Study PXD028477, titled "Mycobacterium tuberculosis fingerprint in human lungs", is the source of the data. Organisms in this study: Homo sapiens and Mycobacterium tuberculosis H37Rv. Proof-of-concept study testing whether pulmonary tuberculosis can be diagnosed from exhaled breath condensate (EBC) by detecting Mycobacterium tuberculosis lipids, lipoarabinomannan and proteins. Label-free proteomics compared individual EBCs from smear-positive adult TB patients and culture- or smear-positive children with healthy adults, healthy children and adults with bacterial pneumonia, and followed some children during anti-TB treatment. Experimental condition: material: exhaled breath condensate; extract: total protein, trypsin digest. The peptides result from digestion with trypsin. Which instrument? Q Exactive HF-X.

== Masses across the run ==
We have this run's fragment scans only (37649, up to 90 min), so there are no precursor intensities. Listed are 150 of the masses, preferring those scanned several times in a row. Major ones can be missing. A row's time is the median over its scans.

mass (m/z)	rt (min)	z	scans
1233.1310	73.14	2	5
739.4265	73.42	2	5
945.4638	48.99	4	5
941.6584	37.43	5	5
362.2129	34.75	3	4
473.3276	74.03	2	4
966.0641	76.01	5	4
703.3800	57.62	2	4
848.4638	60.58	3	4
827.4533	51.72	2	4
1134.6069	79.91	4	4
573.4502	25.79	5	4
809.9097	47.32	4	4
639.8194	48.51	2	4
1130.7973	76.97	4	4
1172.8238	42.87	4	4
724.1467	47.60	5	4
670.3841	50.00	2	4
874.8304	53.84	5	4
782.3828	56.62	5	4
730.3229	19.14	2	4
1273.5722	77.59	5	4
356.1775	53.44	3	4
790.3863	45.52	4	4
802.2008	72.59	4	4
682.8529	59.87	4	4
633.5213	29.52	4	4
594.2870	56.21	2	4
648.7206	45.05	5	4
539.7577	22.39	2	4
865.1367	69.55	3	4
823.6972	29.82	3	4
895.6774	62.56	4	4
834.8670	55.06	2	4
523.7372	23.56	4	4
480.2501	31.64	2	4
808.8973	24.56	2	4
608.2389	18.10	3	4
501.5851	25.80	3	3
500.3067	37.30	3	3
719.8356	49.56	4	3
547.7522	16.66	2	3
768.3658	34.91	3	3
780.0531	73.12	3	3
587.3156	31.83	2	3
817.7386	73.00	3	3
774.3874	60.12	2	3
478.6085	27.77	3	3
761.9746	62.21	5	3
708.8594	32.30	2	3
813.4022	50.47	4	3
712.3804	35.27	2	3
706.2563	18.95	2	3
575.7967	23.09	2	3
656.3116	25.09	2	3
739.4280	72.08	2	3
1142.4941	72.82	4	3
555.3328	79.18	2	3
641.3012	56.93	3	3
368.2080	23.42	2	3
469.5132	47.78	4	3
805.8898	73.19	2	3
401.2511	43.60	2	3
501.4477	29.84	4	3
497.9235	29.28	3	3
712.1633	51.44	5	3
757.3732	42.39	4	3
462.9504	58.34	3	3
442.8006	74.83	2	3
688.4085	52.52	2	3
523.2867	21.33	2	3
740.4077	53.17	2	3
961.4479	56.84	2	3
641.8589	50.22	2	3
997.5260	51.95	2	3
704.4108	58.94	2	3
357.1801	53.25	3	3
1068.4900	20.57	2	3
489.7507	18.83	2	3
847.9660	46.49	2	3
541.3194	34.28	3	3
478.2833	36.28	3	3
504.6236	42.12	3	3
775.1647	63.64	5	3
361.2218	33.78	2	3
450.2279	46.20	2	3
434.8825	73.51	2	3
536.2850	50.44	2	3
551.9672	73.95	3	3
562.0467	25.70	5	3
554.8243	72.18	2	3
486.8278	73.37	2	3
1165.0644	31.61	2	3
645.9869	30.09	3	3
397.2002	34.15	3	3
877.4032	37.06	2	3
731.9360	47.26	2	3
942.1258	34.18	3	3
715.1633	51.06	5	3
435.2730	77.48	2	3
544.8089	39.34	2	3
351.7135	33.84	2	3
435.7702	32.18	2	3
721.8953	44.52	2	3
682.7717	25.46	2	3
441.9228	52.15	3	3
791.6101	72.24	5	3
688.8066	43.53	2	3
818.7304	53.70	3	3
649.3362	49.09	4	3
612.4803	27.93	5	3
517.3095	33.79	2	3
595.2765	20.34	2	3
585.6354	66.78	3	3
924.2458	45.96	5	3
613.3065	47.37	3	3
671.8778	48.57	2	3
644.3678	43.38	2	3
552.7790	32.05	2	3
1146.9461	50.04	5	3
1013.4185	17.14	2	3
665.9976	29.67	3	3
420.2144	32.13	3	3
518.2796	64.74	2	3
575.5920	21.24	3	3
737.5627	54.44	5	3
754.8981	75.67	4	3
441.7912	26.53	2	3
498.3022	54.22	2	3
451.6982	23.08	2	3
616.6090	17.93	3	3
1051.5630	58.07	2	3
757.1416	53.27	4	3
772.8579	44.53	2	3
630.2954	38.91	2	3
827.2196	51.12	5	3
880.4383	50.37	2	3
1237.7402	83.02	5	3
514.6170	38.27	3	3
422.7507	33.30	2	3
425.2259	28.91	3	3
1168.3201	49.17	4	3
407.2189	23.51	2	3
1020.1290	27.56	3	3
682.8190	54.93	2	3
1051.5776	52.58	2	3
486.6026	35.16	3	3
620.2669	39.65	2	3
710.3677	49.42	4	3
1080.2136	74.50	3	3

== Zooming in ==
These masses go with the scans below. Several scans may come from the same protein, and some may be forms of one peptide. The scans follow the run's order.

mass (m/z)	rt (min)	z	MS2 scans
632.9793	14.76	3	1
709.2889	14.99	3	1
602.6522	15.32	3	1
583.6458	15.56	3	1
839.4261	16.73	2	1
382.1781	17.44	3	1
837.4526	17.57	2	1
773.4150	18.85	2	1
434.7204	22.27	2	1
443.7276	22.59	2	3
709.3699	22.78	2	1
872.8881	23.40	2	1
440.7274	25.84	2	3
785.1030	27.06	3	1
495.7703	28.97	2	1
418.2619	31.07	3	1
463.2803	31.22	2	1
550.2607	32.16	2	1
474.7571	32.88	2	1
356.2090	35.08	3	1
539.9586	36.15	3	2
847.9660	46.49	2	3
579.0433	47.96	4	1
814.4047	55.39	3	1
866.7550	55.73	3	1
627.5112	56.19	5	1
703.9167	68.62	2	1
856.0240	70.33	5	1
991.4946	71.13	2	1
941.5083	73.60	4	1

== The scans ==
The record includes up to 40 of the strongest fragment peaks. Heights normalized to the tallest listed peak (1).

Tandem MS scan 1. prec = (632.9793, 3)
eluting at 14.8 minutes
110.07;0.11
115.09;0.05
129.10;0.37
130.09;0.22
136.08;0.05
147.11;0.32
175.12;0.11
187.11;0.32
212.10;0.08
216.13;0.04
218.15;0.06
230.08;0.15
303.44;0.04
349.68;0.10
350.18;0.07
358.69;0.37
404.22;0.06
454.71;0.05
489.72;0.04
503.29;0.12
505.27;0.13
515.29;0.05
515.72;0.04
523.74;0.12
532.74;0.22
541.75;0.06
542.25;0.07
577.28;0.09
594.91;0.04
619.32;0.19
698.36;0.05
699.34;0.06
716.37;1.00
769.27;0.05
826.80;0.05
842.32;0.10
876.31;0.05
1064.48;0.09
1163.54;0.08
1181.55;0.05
Ranked matches:
1) DNLQHK(+57.02)DSSVPNTGTAR, low
2) DNLQH(+57.02)KDSSVPNTGTAR, very low
Same sequence; the site is what is uncertain.
From: Complement C5 (C5, P01031), if the peptide is right
Peak labels (first sequence): 110.07 is imm(H), 175.12 is y1, 187.11 is internal-SV, 212.10 is internal-PN, 230.08 is b2, 349.68 is y7-18^2, 350.18 is y7-17^2, 358.69 is y7^2, 404.22 is y4, 454.71 is b7^2, 489.72 is b8-17^2, 505.27 is y5, 532.74 is b9-18^2, 541.75 is b9^2, 542.25 is b9^2 isotope, 619.32 is y6, 698.36 is y7-18, 699.34 is y7-17, 716.37 is y7, 1064.48 is b9-18, 1163.54 is b10-18, 1181.55 is b10

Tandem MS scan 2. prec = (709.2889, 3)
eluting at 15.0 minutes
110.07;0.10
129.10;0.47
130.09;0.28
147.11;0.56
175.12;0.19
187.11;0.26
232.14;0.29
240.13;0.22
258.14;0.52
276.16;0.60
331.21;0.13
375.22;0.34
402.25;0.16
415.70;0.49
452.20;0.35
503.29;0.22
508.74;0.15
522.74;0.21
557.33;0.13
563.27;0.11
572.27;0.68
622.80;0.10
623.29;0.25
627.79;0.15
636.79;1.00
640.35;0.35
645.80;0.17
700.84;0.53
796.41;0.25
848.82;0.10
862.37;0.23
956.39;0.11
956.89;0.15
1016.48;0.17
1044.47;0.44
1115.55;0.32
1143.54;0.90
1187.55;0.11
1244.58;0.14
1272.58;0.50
Ranked matches: unassigned

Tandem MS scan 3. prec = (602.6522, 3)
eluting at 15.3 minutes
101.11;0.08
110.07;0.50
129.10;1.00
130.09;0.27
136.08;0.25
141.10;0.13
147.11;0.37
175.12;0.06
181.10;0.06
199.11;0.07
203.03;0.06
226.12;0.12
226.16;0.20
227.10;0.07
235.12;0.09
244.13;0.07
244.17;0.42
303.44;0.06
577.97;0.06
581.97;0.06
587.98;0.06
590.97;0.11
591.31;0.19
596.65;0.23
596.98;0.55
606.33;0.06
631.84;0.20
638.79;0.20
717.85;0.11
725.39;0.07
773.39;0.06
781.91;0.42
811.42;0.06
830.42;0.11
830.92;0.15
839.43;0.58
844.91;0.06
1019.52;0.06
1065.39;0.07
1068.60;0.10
Ranked matches:
1) KDNSVH(+57.02)WERPQKPK, fairly high
From: Alpha-2-macroglobulin (A2M, P01023)
Peak labels: 101.11 is a1, 110.07 is imm(H), 129.10 is y1-18, 130.09 is y1-17, 147.11 is y1, 226.12 is b2-18, 226.16 is y2-18, 227.10 is b2-17, 244.13 is b2, 244.17 is y2, 596.65 is prec-18^3, 596.98 is prec-17^3, 631.84 is y9^2, 717.85 is b11^2, 830.42 is b13^2, 830.92 is y13-17^2, 839.43 is y13^2, 1068.60 is y8

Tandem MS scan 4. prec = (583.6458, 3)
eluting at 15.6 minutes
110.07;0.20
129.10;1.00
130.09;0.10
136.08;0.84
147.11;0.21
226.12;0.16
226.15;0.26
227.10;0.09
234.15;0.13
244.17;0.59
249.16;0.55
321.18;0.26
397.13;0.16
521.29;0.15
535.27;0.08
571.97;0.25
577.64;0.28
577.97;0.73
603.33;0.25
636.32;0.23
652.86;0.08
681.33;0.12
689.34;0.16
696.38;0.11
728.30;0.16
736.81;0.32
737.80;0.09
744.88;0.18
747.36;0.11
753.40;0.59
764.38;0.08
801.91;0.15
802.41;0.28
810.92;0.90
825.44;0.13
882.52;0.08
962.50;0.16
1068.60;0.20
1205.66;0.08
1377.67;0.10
Relative to scan 3, the neutral mass is about 57.02 Da lighter. The peaks in common include that scan's y1, y2 and y8. Moved by the same mass, divided by the ion's charge: scan 3's b11^2 to 689.34, b13^2 to 801.91, y9^2 to 603.33, y13^2 to 810.92.
Ranked matches:
1) KDNSVHWERPQKPK, high
From: Alpha-2-macroglobulin (A2M, P01023)
Peak labels: 110.07 is imm(H), 129.10 is y1-18, 130.09 is y1-17, 147.11 is y1, 226.12 is b2-18, 226.15 is y2-18, 227.10 is b2-17, 244.17 is y2, 577.64 is prec-18^3, 577.97 is prec-17^3, 603.33 is y9^2, 652.86 is y10^2, 681.33 is b6, 689.34 is b11^2, 696.38 is y11^2, 801.91 is b13^2, 802.41 is y13-17^2, 810.92 is y13^2, 882.52 is y7, 1068.60 is y8, 1205.66 is y9, 1377.67 is b11

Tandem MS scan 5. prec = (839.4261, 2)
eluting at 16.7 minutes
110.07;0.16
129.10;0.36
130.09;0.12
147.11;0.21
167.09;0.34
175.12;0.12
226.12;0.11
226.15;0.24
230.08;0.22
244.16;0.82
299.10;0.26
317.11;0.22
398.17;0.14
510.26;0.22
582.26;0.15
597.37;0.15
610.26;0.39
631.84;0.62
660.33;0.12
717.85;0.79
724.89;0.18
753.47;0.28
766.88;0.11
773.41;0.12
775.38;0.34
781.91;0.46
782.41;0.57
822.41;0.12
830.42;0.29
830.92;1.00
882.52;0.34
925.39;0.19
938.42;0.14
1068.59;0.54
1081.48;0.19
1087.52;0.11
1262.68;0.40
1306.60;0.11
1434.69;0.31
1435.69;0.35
Relative to scan 4, the neutral mass is about 71.08 Da lighter. Shared peaks include scan 4's y1, y2, y7 and y8. Moved by the same mass: that scan's b6 to 610.26 (b5 here), b11 to 1306.60 (b10 here).
Ranked matches:
1) DNSVH(+57.02)WERPQKPK, fairly high
From: Alpha-2-macroglobulin (A2M, P01023)
Peak labels: 110.07 is imm(H), 129.10 is y1-18, 130.09 is y1-17, 147.11 is y1, 226.12 is internal-PQ, 226.15 is y2-18, 230.08 is b2, 244.16 is y2, 299.10 is b3-18, 317.11 is b3, 398.17 is b4-18, 582.26 is a5, 597.37 is y5, 610.26 is b5, 631.84 is y9^2, 717.85 is b11^2, 724.89 is y11^2, 753.47 is y6, 781.91 is y12^2, 782.41 is y12^2 isotope, 830.42 is prec-18^2, 830.92 is prec-17^2, 882.52 is y7, 925.39 is b7, 1068.59 is y8, 1081.48 is b8, 1262.68 is y9, 1306.60 is b10, 1434.69 is b11, 1435.69 is b11 isotope

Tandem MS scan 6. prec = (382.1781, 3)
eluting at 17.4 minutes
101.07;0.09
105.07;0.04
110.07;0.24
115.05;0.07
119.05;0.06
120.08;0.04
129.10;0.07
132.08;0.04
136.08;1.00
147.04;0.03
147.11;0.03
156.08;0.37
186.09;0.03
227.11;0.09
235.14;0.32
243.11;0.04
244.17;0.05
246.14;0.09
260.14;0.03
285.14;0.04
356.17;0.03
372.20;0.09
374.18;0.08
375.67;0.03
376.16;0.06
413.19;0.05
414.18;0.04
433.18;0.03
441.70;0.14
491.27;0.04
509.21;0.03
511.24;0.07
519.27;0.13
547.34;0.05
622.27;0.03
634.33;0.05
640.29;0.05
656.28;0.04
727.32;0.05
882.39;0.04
Ranked matches:
1) YVGGQEHFAH, high
From: Alpha-1-acid glycoprotein 1 (ORM1, P02763)
Peak labels: 101.07 is imm(Q), 110.07 is imm(H), 115.05 is internal-GG, 120.08 is imm(F), 136.08 is imm(Y), 156.08 is y1, 186.09 is internal-GQ, 227.11 is y2, 235.14 is a2, 243.11 is internal-GGQ, 285.14 is internal-HF, 356.17 is y3-18, 374.18 is y3, 375.67 is y6-18^2, 376.16 is y6-17^2, 413.19 is y7^2, 414.18 is internal-EHF, 433.18 is y8-17^2, 441.70 is y8^2, 511.24 is y4, 622.27 is y5-18, 640.29 is y5, 882.39 is y8

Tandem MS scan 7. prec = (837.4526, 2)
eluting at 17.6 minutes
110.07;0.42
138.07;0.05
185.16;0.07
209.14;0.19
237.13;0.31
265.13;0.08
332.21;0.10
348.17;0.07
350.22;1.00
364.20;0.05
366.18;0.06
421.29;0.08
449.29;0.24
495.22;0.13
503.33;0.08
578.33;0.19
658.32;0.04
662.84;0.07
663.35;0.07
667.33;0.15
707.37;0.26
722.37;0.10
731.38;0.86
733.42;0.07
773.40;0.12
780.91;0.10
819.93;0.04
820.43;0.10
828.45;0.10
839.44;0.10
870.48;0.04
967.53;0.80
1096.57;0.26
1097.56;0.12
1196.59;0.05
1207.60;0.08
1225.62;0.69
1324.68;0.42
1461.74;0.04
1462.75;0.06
Ranked matches:
1) LVHVEEPHTETVRK, high
From: Alpha-2-macroglobulin (A2M, P01023)
Peak labels: 110.07 is imm(H), 185.16 is a2, 209.14 is internal-VH-28, 237.13 is internal-VH, 332.21 is b3-18, 348.17 is internal-HVE-18, 350.22 is b3, 366.18 is internal-HVE, 421.29 is a4, 449.29 is b4, 495.22 is internal-HVEE, 503.33 is y4, 578.33 is b5, 662.84 is y11^2, 663.35 is y11^2 isotope, 707.37 is b6, 722.37 is y12-18^2, 731.38 is y12^2, 733.42 is y6, 780.91 is y13^2, 828.45 is prec-18^2, 870.48 is y7, 967.53 is y8, 1096.57 is y9, 1207.60 is y10-18, 1225.62 is y10, 1324.68 is y11, 1461.74 is y12, 1462.75 is y12 isotope

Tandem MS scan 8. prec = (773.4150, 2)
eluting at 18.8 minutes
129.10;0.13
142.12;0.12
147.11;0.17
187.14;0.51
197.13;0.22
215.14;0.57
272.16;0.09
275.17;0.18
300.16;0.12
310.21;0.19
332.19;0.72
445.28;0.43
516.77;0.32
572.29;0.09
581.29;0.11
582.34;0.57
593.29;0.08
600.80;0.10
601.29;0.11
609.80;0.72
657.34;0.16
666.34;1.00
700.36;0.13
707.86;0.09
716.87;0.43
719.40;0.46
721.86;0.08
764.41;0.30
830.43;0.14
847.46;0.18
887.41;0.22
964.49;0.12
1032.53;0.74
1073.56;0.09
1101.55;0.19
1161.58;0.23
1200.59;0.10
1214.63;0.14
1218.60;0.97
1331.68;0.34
Ranked matches:
1) LTIGEGQQHHLGGAK, high
From: Fibrinogen gamma chain (FGG, P02679)
Peak labels: 129.10 is y1-18, 147.11 is y1, 187.14 is a2, 197.13 is b2-18, 215.14 is b2, 272.16 is internal-TIG, 275.17 is y3, 300.16 is internal-IGE, 310.21 is b3-18, 332.19 is y4, 445.28 is y5, 516.77 is y10^2, 572.29 is y11-18^2, 581.29 is y11^2, 582.34 is y6, 600.80 is y12-18^2, 601.29 is y12-17^2, 609.80 is y12^2, 657.34 is y13-18^2, 666.34 is y13^2, 700.36 is b14^2, 707.86 is y14-18^2, 716.87 is y14^2, 719.40 is y7, 764.41 is prec-18^2, 830.43 is y8-17, 847.46 is y8, 964.49 is b9, 1032.53 is y10, 1101.55 is b10, 1161.58 is y11, 1200.59 is y12-18, 1214.63 is b11, 1218.60 is y12, 1331.68 is y13

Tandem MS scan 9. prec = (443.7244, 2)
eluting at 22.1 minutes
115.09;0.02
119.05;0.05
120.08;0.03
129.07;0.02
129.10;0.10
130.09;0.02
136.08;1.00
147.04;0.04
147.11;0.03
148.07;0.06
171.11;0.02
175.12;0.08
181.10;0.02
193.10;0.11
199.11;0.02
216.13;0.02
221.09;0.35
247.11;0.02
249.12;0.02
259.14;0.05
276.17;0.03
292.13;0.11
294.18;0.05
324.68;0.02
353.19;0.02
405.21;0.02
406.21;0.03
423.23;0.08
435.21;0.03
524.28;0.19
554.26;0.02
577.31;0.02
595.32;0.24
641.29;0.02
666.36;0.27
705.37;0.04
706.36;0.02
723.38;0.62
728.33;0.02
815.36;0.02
Ranked matches:
1) YGAATFTR, high
From: Alpha-2-macroglobulin (A2M, P01023) (or a close relative)
Peak labels: 120.08 is imm(F), 129.07 is internal-GA, 136.08 is imm(Y), 175.12 is y1, 193.10 is a2, 221.09 is b2, 249.12 is internal-TF, 259.14 is y2-17, 276.17 is y2, 292.13 is b3, 324.68 is y6-18^2, 353.19 is y7-18^2, 406.21 is y3-17, 423.23 is y3, 435.21 is prec-17^2, 524.28 is y4, 577.31 is y5-18, 595.32 is y5, 666.36 is y6, 705.37 is y7-18, 723.38 is y7

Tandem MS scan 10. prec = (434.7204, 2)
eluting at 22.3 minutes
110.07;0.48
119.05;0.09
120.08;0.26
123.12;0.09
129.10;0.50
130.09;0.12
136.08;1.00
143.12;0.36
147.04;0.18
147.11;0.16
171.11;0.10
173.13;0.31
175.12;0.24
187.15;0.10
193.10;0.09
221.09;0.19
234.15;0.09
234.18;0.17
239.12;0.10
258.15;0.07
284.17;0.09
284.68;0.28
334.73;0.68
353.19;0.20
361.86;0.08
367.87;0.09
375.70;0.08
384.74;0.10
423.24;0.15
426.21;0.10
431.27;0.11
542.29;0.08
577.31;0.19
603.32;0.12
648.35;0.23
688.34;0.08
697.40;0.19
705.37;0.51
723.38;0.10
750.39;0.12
Relative to scan 9, the neutral mass is about 18.01 Da lighter. Shared peaks include scan 9's b2, y1 and y3. Shifted by that mass: scan 9's y5 to 577.31, y6 to 648.35, y7 to 705.37.
Ranked matches:
1) YGAAT(-18.01)FTR, fairly high
From: Alpha-2-macroglobulin (A2M, P01023) (or a close relative)
Peak labels: 120.08 is imm(F), 136.08 is imm(Y), 175.12 is y1, 193.10 is a2, 221.09 is b2, 353.19 is y7^2, 423.24 is y3, 426.21 is prec-17^2, 577.31 is y5, 648.35 is y6, 688.34 is y7-17, 705.37 is y7

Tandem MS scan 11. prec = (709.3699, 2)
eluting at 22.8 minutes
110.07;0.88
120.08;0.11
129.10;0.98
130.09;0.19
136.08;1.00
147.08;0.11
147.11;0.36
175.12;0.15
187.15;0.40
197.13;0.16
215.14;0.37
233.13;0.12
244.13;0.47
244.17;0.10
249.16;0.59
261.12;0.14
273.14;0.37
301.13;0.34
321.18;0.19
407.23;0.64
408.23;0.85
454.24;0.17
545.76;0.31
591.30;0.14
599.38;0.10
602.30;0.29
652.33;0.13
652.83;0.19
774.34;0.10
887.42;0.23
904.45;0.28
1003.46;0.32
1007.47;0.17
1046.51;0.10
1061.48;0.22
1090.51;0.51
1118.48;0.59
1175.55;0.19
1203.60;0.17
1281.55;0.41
Relative to scan 8, this peptide measures about 128.09 Da lighter. Recurring here: that scan's b2. Moved by the same mass: scan 8's y3 to 147.08 (y2 here), y6 to 454.24 (y5 here), y7 to 591.30 (y6 here), y10 to 904.45 (y9 here), y12 to 1090.51 (y11 here).
Ranked matches:
1) LTIGEGQQHHLGGA, high
From: Fibrinogen gamma chain (FGG, P02679)
Peak labels: 110.07 is imm(H), 147.08 is y2, 187.15 is a2, 197.13 is b2-18, 215.14 is b2, 454.24 is y5, 545.76 is y11^2, 591.30 is y6, 602.30 is y12^2, 652.83 is y13^2, 887.42 is y9-17, 904.45 is y9, 1090.51 is y11, 1203.60 is y12

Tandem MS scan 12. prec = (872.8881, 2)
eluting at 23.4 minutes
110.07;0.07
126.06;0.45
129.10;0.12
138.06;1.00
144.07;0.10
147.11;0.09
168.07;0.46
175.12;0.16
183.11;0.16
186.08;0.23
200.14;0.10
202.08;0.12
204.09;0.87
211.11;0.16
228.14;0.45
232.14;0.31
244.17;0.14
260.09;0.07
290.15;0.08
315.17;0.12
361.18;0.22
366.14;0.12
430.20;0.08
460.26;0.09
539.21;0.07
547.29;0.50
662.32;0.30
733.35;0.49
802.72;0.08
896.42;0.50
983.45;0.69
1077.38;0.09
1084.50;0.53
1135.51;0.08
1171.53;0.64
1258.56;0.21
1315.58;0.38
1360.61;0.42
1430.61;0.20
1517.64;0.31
Ranked matches: unassigned

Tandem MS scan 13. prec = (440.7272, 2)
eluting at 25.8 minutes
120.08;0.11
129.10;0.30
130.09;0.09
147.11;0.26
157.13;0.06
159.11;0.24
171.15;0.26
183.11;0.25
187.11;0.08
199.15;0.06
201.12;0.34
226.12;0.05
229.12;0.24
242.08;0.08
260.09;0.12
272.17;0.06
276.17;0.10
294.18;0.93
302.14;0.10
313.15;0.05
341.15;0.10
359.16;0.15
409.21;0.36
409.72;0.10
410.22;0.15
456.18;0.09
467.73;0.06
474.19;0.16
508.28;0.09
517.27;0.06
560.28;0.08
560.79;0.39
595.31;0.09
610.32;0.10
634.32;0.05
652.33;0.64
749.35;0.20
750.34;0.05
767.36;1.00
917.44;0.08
Ranked matches:
1) LDGSVDFK, high
From: Fibrinogen gamma chain (FGG, P02679)
Peak labels: 120.08 is imm(F), 129.10 is y1-18, 130.09 is y1-17, 147.11 is y1, 159.11 is internal-SV-28, 187.11 is internal-SV, 201.12 is a2, 229.12 is b2, 242.08 is internal-DGS-18, 260.09 is internal-DGS, 276.17 is y2-18, 294.18 is y2, 302.14 is internal-SVD, 359.16 is internal-DGSV, 409.21 is y3, 508.28 is y4, 595.31 is y5, 634.32 is y6-18, 652.33 is y6, 749.35 is y7-18, 750.34 is y7-17, 767.36 is y7

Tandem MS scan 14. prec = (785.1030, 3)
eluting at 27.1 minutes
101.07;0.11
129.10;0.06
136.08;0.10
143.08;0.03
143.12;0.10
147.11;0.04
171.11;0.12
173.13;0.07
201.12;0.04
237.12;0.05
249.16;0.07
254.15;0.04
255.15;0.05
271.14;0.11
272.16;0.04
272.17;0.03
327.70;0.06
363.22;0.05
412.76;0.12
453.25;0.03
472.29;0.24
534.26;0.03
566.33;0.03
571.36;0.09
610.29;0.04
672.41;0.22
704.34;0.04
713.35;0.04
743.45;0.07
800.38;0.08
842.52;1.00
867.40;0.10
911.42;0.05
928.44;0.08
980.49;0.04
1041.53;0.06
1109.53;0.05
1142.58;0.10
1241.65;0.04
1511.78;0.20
Ranked matches: not identified

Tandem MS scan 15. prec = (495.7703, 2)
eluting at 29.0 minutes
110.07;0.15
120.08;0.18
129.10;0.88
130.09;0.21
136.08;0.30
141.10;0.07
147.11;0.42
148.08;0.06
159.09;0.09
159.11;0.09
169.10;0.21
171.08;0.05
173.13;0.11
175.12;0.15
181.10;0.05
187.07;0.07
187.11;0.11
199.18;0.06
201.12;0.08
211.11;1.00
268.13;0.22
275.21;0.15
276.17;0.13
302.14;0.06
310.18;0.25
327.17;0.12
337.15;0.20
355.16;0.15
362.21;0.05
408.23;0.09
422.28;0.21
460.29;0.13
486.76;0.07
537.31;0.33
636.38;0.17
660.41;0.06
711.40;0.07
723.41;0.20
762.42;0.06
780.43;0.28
Ranked matches:
1) LD(-18.01)GSVDFKK, fairly high
From: Fibrinogen gamma chain (FGG, P02679)
Peak labels: 120.08 is imm(F), 129.10 is y1-18, 130.09 is y1-17, 147.11 is y1, 159.11 is internal-SV-28, 169.10 is internal-SV-18, 187.11 is internal-SV, 211.11 is b2, 268.13 is b3, 275.21 is y2, 276.17 is internal-FK, 302.14 is internal-SVD, 310.18 is y5-17^2, 327.17 is a4, 337.15 is b4-18, 355.16 is b4, 362.21 is y6^2, 422.28 is y3, 486.76 is prec-18^2, 537.31 is y4, 636.38 is y5, 723.41 is y6, 762.42 is y7-18, 780.43 is y7

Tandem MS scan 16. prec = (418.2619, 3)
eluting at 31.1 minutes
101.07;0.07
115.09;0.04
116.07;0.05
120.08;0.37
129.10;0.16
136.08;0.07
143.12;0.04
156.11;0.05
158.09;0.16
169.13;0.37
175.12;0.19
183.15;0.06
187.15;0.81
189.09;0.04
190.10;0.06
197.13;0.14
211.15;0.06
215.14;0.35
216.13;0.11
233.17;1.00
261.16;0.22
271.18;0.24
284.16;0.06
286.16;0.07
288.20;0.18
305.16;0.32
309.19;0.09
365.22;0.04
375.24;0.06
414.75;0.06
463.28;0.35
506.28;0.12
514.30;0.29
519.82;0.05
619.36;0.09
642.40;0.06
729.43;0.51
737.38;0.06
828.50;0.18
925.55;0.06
Ranked matches:
1) TLLPVSKPEIR, high
From: Complement C5 (C5, P01031)
Peak labels: 158.09 is y1-17, 175.12 is y1, 183.15 is internal-LP-28, 187.15 is a2, 197.13 is b2-18, 211.15 is internal-LP, 215.14 is b2, 216.13 is internal-SK, 271.18 is y2-17, 284.16 is internal-PVS, 288.20 is y2, 309.19 is y8^3, 365.22 is y6^2, 414.75 is y7^2, 463.28 is y8^2, 514.30 is y4, 519.82 is y9^2, 642.40 is y5, 729.43 is y6, 828.50 is y7, 925.55 is y8

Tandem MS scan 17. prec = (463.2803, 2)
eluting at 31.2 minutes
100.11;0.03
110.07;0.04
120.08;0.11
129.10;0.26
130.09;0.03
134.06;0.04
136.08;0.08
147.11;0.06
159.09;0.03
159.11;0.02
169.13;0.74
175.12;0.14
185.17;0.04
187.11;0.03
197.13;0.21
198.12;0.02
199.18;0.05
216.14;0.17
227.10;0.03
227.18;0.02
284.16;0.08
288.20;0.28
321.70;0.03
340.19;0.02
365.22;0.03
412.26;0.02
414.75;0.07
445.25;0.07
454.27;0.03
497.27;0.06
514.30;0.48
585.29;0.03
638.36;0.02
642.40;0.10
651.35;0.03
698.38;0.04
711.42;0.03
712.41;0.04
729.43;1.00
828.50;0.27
Compared with scan 16, this peptide measures about 327.22 Da lighter. Recurring here: that scan's y1, y2, y4, y5, y6, y6^2, y7 and y7^2.
Ranked matches:
1) PVSKPEIR, high
From: Complement C5 (C5, P01031)
Peak labels: 159.11 is internal-VS-28, 169.13 is a2, 175.12 is y1, 187.11 is internal-VS, 197.13 is b2, 198.12 is internal-SK-18, 216.14 is internal-SK, 227.10 is internal-PE, 284.16 is b3, 288.20 is y2, 321.70 is y5^2, 340.19 is internal-PEI, 365.22 is y6^2, 412.26 is b4, 414.75 is y7^2, 454.27 is prec-18^2, 497.27 is y4-17, 514.30 is y4, 638.36 is b6, 642.40 is y5, 711.42 is y6-18, 712.41 is y6-17, 729.43 is y6, 828.50 is y7

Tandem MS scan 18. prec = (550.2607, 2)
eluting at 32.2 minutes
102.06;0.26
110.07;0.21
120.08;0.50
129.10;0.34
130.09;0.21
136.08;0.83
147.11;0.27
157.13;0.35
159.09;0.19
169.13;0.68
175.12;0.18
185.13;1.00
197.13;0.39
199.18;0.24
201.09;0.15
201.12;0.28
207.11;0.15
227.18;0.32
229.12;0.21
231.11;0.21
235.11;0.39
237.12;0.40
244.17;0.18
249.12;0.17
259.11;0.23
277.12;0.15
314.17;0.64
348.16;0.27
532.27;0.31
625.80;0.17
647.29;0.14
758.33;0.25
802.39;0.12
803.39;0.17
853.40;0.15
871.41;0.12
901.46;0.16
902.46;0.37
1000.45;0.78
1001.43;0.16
Ranked matches:
1) VELE(-18.01)DWNGR, fairly high
From: Fibrinogen gamma chain (FGG, P02679)
Peak labels: 102.06 is imm(E), 159.09 is imm(W), 175.12 is y1, 201.12 is a2, 229.12 is b2, 532.27 is y4, 647.29 is y5, 758.33 is y6, 853.40 is y7-18, 871.41 is y7, 1000.45 is y8

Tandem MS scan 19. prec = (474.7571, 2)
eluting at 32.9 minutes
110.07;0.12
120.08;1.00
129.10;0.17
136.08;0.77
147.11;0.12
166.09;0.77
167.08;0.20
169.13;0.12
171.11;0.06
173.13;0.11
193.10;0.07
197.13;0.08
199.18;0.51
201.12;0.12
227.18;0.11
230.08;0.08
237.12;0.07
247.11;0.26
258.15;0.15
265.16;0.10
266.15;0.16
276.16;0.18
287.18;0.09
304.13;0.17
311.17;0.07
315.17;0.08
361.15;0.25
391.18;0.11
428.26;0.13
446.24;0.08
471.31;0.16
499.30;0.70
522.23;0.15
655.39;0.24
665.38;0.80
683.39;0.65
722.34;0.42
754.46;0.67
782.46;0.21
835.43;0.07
Ranked matches:
1) IISIMDEK, high
From: Pregnancy zone protein (PZP, P20742)
Peak labels: 129.10 is y1-18, 147.11 is y1, 199.18 is a2, 227.18 is b2, 258.15 is y2-18, 276.16 is y2, 391.18 is y3, 522.23 is y4, 722.34 is y6, 835.43 is y7

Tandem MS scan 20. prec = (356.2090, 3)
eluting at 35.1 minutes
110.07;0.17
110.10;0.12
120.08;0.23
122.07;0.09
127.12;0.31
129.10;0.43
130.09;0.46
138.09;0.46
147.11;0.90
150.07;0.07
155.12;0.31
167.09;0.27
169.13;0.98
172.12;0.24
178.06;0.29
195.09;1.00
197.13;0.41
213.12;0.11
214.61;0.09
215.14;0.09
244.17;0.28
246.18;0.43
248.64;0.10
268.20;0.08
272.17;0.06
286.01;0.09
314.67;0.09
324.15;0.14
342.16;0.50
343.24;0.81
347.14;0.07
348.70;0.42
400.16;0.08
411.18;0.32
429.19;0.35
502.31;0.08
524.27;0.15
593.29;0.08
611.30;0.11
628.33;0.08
Ranked matches:
1) GHFSIS(-18.01)IPVK, medium
2) GHFS(-18.01)ISIPVK, very low
Same sequence; the site is what is uncertain.
From: Alpha-2-macroglobulin (A2M, P01023)
Peak labels (first sequence): 110.07 is imm(H), 120.08 is imm(F), 129.10 is y1-18, 130.09 is y1-17, 147.11 is y1, 167.09 is a2, 169.13 is internal-PV-28, 172.12 is y3^2, 195.09 is b2, 197.13 is internal-PV, 246.18 is y2, 324.15 is b3-18, 342.16 is b3, 343.24 is y3, 411.18 is b4-18, 429.19 is b4, 524.27 is b5-18, 593.29 is b6-18, 611.30 is b6

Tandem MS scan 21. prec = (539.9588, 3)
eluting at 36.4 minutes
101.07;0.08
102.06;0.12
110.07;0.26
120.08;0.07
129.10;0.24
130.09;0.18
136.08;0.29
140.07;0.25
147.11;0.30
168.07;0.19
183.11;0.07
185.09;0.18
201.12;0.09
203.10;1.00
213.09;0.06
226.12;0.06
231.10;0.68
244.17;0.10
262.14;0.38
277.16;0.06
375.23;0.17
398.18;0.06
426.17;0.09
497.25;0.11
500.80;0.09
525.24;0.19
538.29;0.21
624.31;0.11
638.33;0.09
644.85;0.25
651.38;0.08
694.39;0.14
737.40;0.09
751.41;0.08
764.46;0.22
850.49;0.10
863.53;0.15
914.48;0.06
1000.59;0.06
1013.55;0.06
Ranked matches:
1) TEVSSNHVLIYLDK, high
From: Alpha-2-macroglobulin (A2M, P01023)
Peak labels: 102.06 is imm(E), 110.07 is imm(H), 129.10 is y1-18, 130.09 is y1-17, 136.08 is imm(Y), 147.11 is y1, 203.10 is a2, 213.09 is b2-18, 231.10 is b2, 262.14 is y2, 277.16 is internal-IY, 375.23 is y3, 426.17 is internal-SSNH, 500.80 is y8^2, 538.29 is y4, 644.85 is y11^2, 651.38 is y5, 694.39 is y12^2, 764.46 is y6, 863.53 is y7, 1000.59 is y8

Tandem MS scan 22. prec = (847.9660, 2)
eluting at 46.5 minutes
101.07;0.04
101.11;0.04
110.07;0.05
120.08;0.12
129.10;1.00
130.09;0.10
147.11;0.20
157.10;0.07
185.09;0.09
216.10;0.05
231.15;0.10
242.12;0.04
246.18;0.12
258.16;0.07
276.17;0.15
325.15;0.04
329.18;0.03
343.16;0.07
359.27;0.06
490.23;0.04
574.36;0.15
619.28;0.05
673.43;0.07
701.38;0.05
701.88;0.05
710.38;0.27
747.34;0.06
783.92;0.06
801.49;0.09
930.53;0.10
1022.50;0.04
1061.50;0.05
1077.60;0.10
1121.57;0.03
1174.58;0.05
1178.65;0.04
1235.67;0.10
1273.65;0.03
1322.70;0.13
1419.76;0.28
Ranked matches:
1) KFPSGTFEQVSQLVK, high
From: Vitamin D-binding protein (GC, P02774)
Peak labels: 101.07 is imm(Q), 101.11 is a1, 120.08 is imm(F), 129.10 is y1-18, 130.09 is y1-17, 147.11 is y1, 157.10 is internal-PS-28, 185.09 is internal-PS, 216.10 is internal-SQ, 242.12 is internal-PSG, 246.18 is y2, 258.16 is b2-18, 276.17 is b2, 329.18 is internal-SQL, 343.16 is internal-PSGT, 359.27 is y3, 490.23 is internal-PSGTF, 574.36 is y5, 619.28 is internal-PSGTFE, 673.43 is y6, 701.38 is y13-18^2, 701.88 is y13-18^2 isotope, 710.38 is y13^2, 783.92 is y14^2, 801.49 is y7, 930.53 is y8, 1022.50 is b9, 1077.60 is y9, 1121.57 is b10, 1178.65 is y10, 1235.67 is y11, 1322.70 is y12, 1419.76 is y13

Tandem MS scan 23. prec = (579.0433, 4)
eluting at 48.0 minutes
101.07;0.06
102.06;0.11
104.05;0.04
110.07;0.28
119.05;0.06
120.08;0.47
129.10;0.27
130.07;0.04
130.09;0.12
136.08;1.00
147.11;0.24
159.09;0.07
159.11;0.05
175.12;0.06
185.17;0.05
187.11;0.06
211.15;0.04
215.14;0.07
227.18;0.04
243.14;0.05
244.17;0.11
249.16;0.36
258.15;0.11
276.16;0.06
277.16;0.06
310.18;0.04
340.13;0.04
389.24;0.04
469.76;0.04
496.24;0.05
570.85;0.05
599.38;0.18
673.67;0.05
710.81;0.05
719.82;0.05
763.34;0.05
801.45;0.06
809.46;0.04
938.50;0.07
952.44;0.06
Ranked matches:
1) YLETGNHWNIFHSDPLIEK, fairly high
From: Complement C5 (C5, P01031)
Peak labels: 102.06 is imm(E), 110.07 is imm(H), 120.08 is imm(F), 129.10 is y1-18, 130.09 is y1-17, 136.08 is imm(Y), 147.11 is y1, 159.09 is imm(W), 211.15 is internal-PL, 215.14 is internal-LE-28, 227.18 is internal-LI, 243.14 is internal-LE, 249.16 is a2, 258.15 is y2-18, 276.16 is y2, 277.16 is b2, 340.13 is internal-HSD, 389.24 is y3, 469.76 is y8^2, 599.38 is y5, 801.45 is y7, 938.50 is y8

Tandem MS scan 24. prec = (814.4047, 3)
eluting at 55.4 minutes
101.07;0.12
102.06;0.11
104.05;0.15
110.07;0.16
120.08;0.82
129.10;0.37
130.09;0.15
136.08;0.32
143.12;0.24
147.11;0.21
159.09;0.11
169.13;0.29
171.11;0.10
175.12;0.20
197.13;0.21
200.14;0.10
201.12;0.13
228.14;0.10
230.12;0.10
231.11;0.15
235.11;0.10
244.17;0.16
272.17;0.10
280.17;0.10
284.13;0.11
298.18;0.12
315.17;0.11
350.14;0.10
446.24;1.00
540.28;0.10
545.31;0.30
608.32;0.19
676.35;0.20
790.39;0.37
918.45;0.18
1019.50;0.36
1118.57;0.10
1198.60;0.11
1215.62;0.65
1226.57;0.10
Ranked matches:
1) FSDASYQSINIPVTQNMVPSSR, high
From: Complement C5 (C5, P01031)
Peak labels: 101.07 is imm(Q), 104.05 is imm(M), 120.08 is imm(F), 136.08 is imm(Y), 169.13 is internal-PV-28, 175.12 is y1, 197.13 is internal-PV, 200.14 is internal-IN-28, 201.12 is internal-SI, 228.14 is internal-IN, 230.12 is internal-TQ, 235.11 is b2, 280.17 is internal-PVT-18, 298.18 is internal-PVT, 315.17 is internal-SIN, 350.14 is b3, 446.24 is y4, 540.28 is internal-PVTQN, 545.31 is y5, 608.32 is y11^2, 676.35 is y6, 790.39 is y7, 918.45 is y8, 1019.50 is y9, 1118.57 is y10, 1198.60 is y11-17, 1215.62 is y11, 1226.57 is b11

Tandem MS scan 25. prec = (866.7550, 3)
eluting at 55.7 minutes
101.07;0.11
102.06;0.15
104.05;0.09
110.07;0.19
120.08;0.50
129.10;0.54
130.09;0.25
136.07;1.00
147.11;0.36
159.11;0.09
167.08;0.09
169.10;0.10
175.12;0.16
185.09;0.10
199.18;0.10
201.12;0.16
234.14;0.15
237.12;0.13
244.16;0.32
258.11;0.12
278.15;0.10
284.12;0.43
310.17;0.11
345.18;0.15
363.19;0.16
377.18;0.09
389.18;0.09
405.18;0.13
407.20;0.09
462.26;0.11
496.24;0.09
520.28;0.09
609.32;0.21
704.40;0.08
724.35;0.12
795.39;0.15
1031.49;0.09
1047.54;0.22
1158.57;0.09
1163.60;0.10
Ranked matches:
1) IIFHENYNAGTYQN(+0.98)DIALIEMK, fairly high
From: Complement factor I (CFI, P05156)
Peak labels: 101.07 is imm(Q), 102.06 is imm(E), 104.05 is imm(M), 110.07 is imm(H), 120.08 is imm(F), 129.10 is y1-18, 130.09 is y1-17, 136.07 is imm(Y), 147.11 is y1, 199.18 is a2, 278.15 is y2, 389.18 is y3-18, 407.20 is y3, 520.28 is y4, 704.40 is y6, 1031.49 is b8, 1047.54 is y9, 1158.57 is y10-17

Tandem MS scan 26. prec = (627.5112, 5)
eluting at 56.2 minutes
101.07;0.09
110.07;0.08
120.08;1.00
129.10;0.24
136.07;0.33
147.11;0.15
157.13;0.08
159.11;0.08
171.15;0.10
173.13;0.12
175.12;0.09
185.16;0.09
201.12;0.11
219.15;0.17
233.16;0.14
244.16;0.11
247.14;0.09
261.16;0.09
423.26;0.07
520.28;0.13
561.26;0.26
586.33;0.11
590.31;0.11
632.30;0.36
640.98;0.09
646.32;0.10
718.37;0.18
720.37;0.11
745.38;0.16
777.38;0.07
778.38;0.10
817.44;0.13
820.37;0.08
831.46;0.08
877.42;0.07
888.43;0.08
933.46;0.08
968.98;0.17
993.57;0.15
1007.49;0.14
Ranked matches:
1) TAQEGDHGSHVYTK(+57.02)ALLAYAFALAGNQDK, very low
2) TAQEGDH(+57.02)GSHVYTKALLAYAFALAGNQDK, very low
3) TAQEGDHGSH(+57.02)VYTKALLAYAFALAGNQDK, very low
Same sequence; the site is what is uncertain.
From: Alpha-2-macroglobulin (A2M, P01023), if the peptide is right
Peak labels (first sequence): 101.07 is imm(Q), 110.07 is imm(H), 120.08 is imm(F), 129.10 is y1-18, 136.07 is imm(Y), 147.11 is y1, 561.26 is y5, 632.30 is y6, 646.32 is b18^3, 745.38 is y7, 820.37 is b15^2, 933.46 is b17^2, 968.98 is b18^2

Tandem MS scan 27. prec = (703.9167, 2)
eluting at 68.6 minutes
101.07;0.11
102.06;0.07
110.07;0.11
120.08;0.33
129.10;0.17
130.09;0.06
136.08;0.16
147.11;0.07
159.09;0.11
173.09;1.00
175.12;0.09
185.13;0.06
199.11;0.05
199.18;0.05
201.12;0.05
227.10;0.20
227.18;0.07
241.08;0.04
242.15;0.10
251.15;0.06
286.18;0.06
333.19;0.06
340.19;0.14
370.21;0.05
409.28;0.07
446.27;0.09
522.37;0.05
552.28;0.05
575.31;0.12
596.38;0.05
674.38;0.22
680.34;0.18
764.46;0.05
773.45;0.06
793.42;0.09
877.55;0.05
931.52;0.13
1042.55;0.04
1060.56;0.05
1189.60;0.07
Ranked matches:
1) LLLQQVSLPELPG, medium
From: Alpha-2-macroglobulin (A2M, P01023), if the peptide is right
Peak labels: 101.07 is imm(Q), 102.06 is imm(E), 173.09 is y2, 199.18 is a2, 227.18 is b2, 286.18 is y3, 340.19 is internal-LPE, 370.21 is internal-LQQ, 596.38 is b5, 764.46 is b7-18, 877.55 is b8-18

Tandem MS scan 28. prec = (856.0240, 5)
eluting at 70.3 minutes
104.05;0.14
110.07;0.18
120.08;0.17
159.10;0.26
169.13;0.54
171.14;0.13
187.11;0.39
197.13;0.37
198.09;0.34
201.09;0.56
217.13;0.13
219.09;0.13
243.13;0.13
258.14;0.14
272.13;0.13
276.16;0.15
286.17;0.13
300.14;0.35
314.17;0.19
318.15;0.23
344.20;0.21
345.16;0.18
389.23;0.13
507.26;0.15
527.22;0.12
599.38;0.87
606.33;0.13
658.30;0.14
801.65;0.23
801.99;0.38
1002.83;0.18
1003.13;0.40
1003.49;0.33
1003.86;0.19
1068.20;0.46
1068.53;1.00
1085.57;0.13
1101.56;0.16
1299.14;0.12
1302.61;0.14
Ranked matches:
1) GSAEAELMSVVPVFYVFHYLETGNHWNIFHSDPLIEK, low
From: Complement C5 (C5, P01031), if the peptide is right
Peak labels: 104.05 is imm(M), 110.07 is imm(H), 120.08 is imm(F), 276.16 is y2, 300.14 is internal-MSV-18, 318.15 is internal-MSV, 344.20 is internal-PVF, 507.26 is internal-PVFY, 599.38 is y5, 606.33 is internal-PVFYV, 658.30 is b7, 1002.83 is y24^3, 1068.20 is y26^3, 1068.53 is y9-17, 1085.57 is y9, 1299.14 is y21^2

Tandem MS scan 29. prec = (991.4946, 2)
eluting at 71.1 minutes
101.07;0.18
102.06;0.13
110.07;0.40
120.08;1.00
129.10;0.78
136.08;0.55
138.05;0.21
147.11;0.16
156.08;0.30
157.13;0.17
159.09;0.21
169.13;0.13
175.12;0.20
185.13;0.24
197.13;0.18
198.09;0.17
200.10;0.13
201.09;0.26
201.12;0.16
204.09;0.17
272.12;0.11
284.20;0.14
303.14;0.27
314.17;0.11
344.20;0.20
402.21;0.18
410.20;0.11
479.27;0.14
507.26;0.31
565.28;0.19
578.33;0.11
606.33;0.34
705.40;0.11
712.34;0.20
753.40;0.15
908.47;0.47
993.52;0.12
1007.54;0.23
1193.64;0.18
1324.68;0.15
Ranked matches:
1) GSAEAELMSVVPVFYVFH, high
From: Complement C5 (C5, P01031)
Peak labels: 102.06 is imm(E), 110.07 is imm(H), 120.08 is imm(F), 136.08 is imm(Y), 156.08 is y1, 169.13 is internal-VP-28, 197.13 is internal-VP, 198.09 is b3-18, 201.09 is internal-AE, 272.12 is internal-AEA, 303.14 is y2, 314.17 is internal-AEL, 344.20 is internal-PVF, 402.21 is y3, 410.20 is internal-VFY, 507.26 is internal-PVFY, 565.28 is y4, 606.33 is internal-PVFYV, 712.34 is y5, 753.40 is internal-PVFYVF, 908.47 is y7, 1007.54 is y8, 1193.64 is y10, 1324.68 is y11

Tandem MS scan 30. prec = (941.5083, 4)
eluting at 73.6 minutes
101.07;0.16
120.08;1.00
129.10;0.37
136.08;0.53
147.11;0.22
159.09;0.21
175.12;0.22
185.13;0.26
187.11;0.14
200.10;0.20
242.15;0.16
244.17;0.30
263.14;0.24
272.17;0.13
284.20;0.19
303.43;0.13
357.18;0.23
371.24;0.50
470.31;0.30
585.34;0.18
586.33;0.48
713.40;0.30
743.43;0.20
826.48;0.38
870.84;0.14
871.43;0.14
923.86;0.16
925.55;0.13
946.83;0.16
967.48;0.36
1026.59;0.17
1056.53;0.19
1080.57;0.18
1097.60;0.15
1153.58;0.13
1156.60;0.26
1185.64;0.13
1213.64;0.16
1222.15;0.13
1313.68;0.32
Ranked matches:
1) TEVSSNHVLIYLDKVSN(+0.98)QTLSLFFTVLQDVPVR, low
2) TEVSSNHVLIYLDKVSNQTLSLFFTVLQDVPVR selected as M+1, very low
3) TEVSSNHVLIYLDKVSNQ(+0.98)TLSLFFTVLQDVPVR, very low
From: Alpha-2-macroglobulin (A2M, P01023), if the peptide is right
Peak labels (first sequence): 101.07 is imm(Q), 120.08 is imm(F), 136.08 is imm(Y), 175.12 is y1, 187.11 is internal-VS, 242.15 is internal-LQ, 357.18 is internal-LQD, 371.24 is y3, 470.31 is y4, 585.34 is y5, 713.40 is y6, 826.48 is y7, 925.55 is y8, 946.83 is b25^3, 967.48 is b9, 1026.59 is y9, 1056.53 is b19-18^2, 1080.57 is b10, 1156.60 is b21-18^2, 1222.15 is b22^2

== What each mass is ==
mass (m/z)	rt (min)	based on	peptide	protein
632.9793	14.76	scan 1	DNLQHK(+57.02)DSSVPNTGTAR (only a guess)	C5, if the peptide is right
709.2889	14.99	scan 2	not assigned	-
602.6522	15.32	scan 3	KDNSVH(+57.02)WERPQKPK	A2M
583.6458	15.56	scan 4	KDNSVHWERPQKPK	A2M
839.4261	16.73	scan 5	DNSVH(+57.02)WERPQKPK	A2M
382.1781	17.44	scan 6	YVGGQEHFAH	ORM1
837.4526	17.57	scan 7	LVHVEEPHTETVRK	A2M
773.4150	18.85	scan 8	LTIGEGQQHHLGGAK	FGG
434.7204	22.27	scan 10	YGAAT(-18.01)FTR	A2M (or a close relative)
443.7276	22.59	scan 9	YGAATFTR	A2M (or a close relative)
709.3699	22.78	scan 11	LTIGEGQQHHLGGA	FGG
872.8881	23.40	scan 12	not assigned	-
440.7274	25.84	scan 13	LDGSVDFK	FGG
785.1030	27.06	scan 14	not assigned	-
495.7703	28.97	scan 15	LD(-18.01)GSVDFKK	FGG
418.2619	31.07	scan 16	TLLPVSKPEIR	C5
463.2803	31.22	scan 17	PVSKPEIR	C5
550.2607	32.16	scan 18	VELE(-18.01)DWNGR	FGG
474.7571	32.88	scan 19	IISIMDEK	PZP
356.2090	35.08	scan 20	GHFSIS(-18.01)IPVK (site uncertain)	A2M
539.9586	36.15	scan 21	TEVSSNHVLIYLDK	A2M
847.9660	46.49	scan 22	KFPSGTFEQVSQLVK	GC
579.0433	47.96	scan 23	YLETGNHWNIFHSDPLIEK	C5
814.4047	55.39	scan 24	FSDASYQSINIPVTQNMVPSSR	C5
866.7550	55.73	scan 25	IIFHENYNAGTYQN(+0.98)DIALIEMK	CFI
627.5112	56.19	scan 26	TAQEGDHGSHVYTK(+57.02)ALLAYAFALAGNQDK (only a guess)	A2M, if the peptide is right
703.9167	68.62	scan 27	LLLQQVSLPELPG (uncertain)	A2M, if the peptide is right
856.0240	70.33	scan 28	GSAEAELMSVVPVFYVFHYLETGNHWNIFHSDPLIEK (uncertain)	C5, if the peptide is right
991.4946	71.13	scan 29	GSAEAELMSVVPVFYVFH	C5
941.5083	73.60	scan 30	TEVSSNHVLIYLDKVSN(+0.98)QTLSLFFTVLQDVPVR (only a guess)	A2M, if the peptide is right

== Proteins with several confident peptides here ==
- Scans 3, 4, 5, 7, 9, 10, 20 and 21: 6 peptides of Alpha-2-macroglobulin (A2M, P01023). These scans cover residues 522-531, 720-733, 1177-1190, 1264-1271 and 1408-1421 of its 1474 residues. 1 of the peptides could also come from a close relative. Scans 26, 27 and 30 may belong here too.
- Scans 8, 11, 13, 15 and 18: 5 peptides of Fibrinogen gamma chain (FGG, P02679). These scans cover residues 224-232, 274-282 and 418-432 of its 453 residues.
- Scans 16, 17, 23, 24 and 29: 5 peptides of Complement C5 (C5, P01031). These scans cover residues 518-539, 756-766 and 1006-1042 of its 1676 residues. Scans 1 and 28 may belong here too.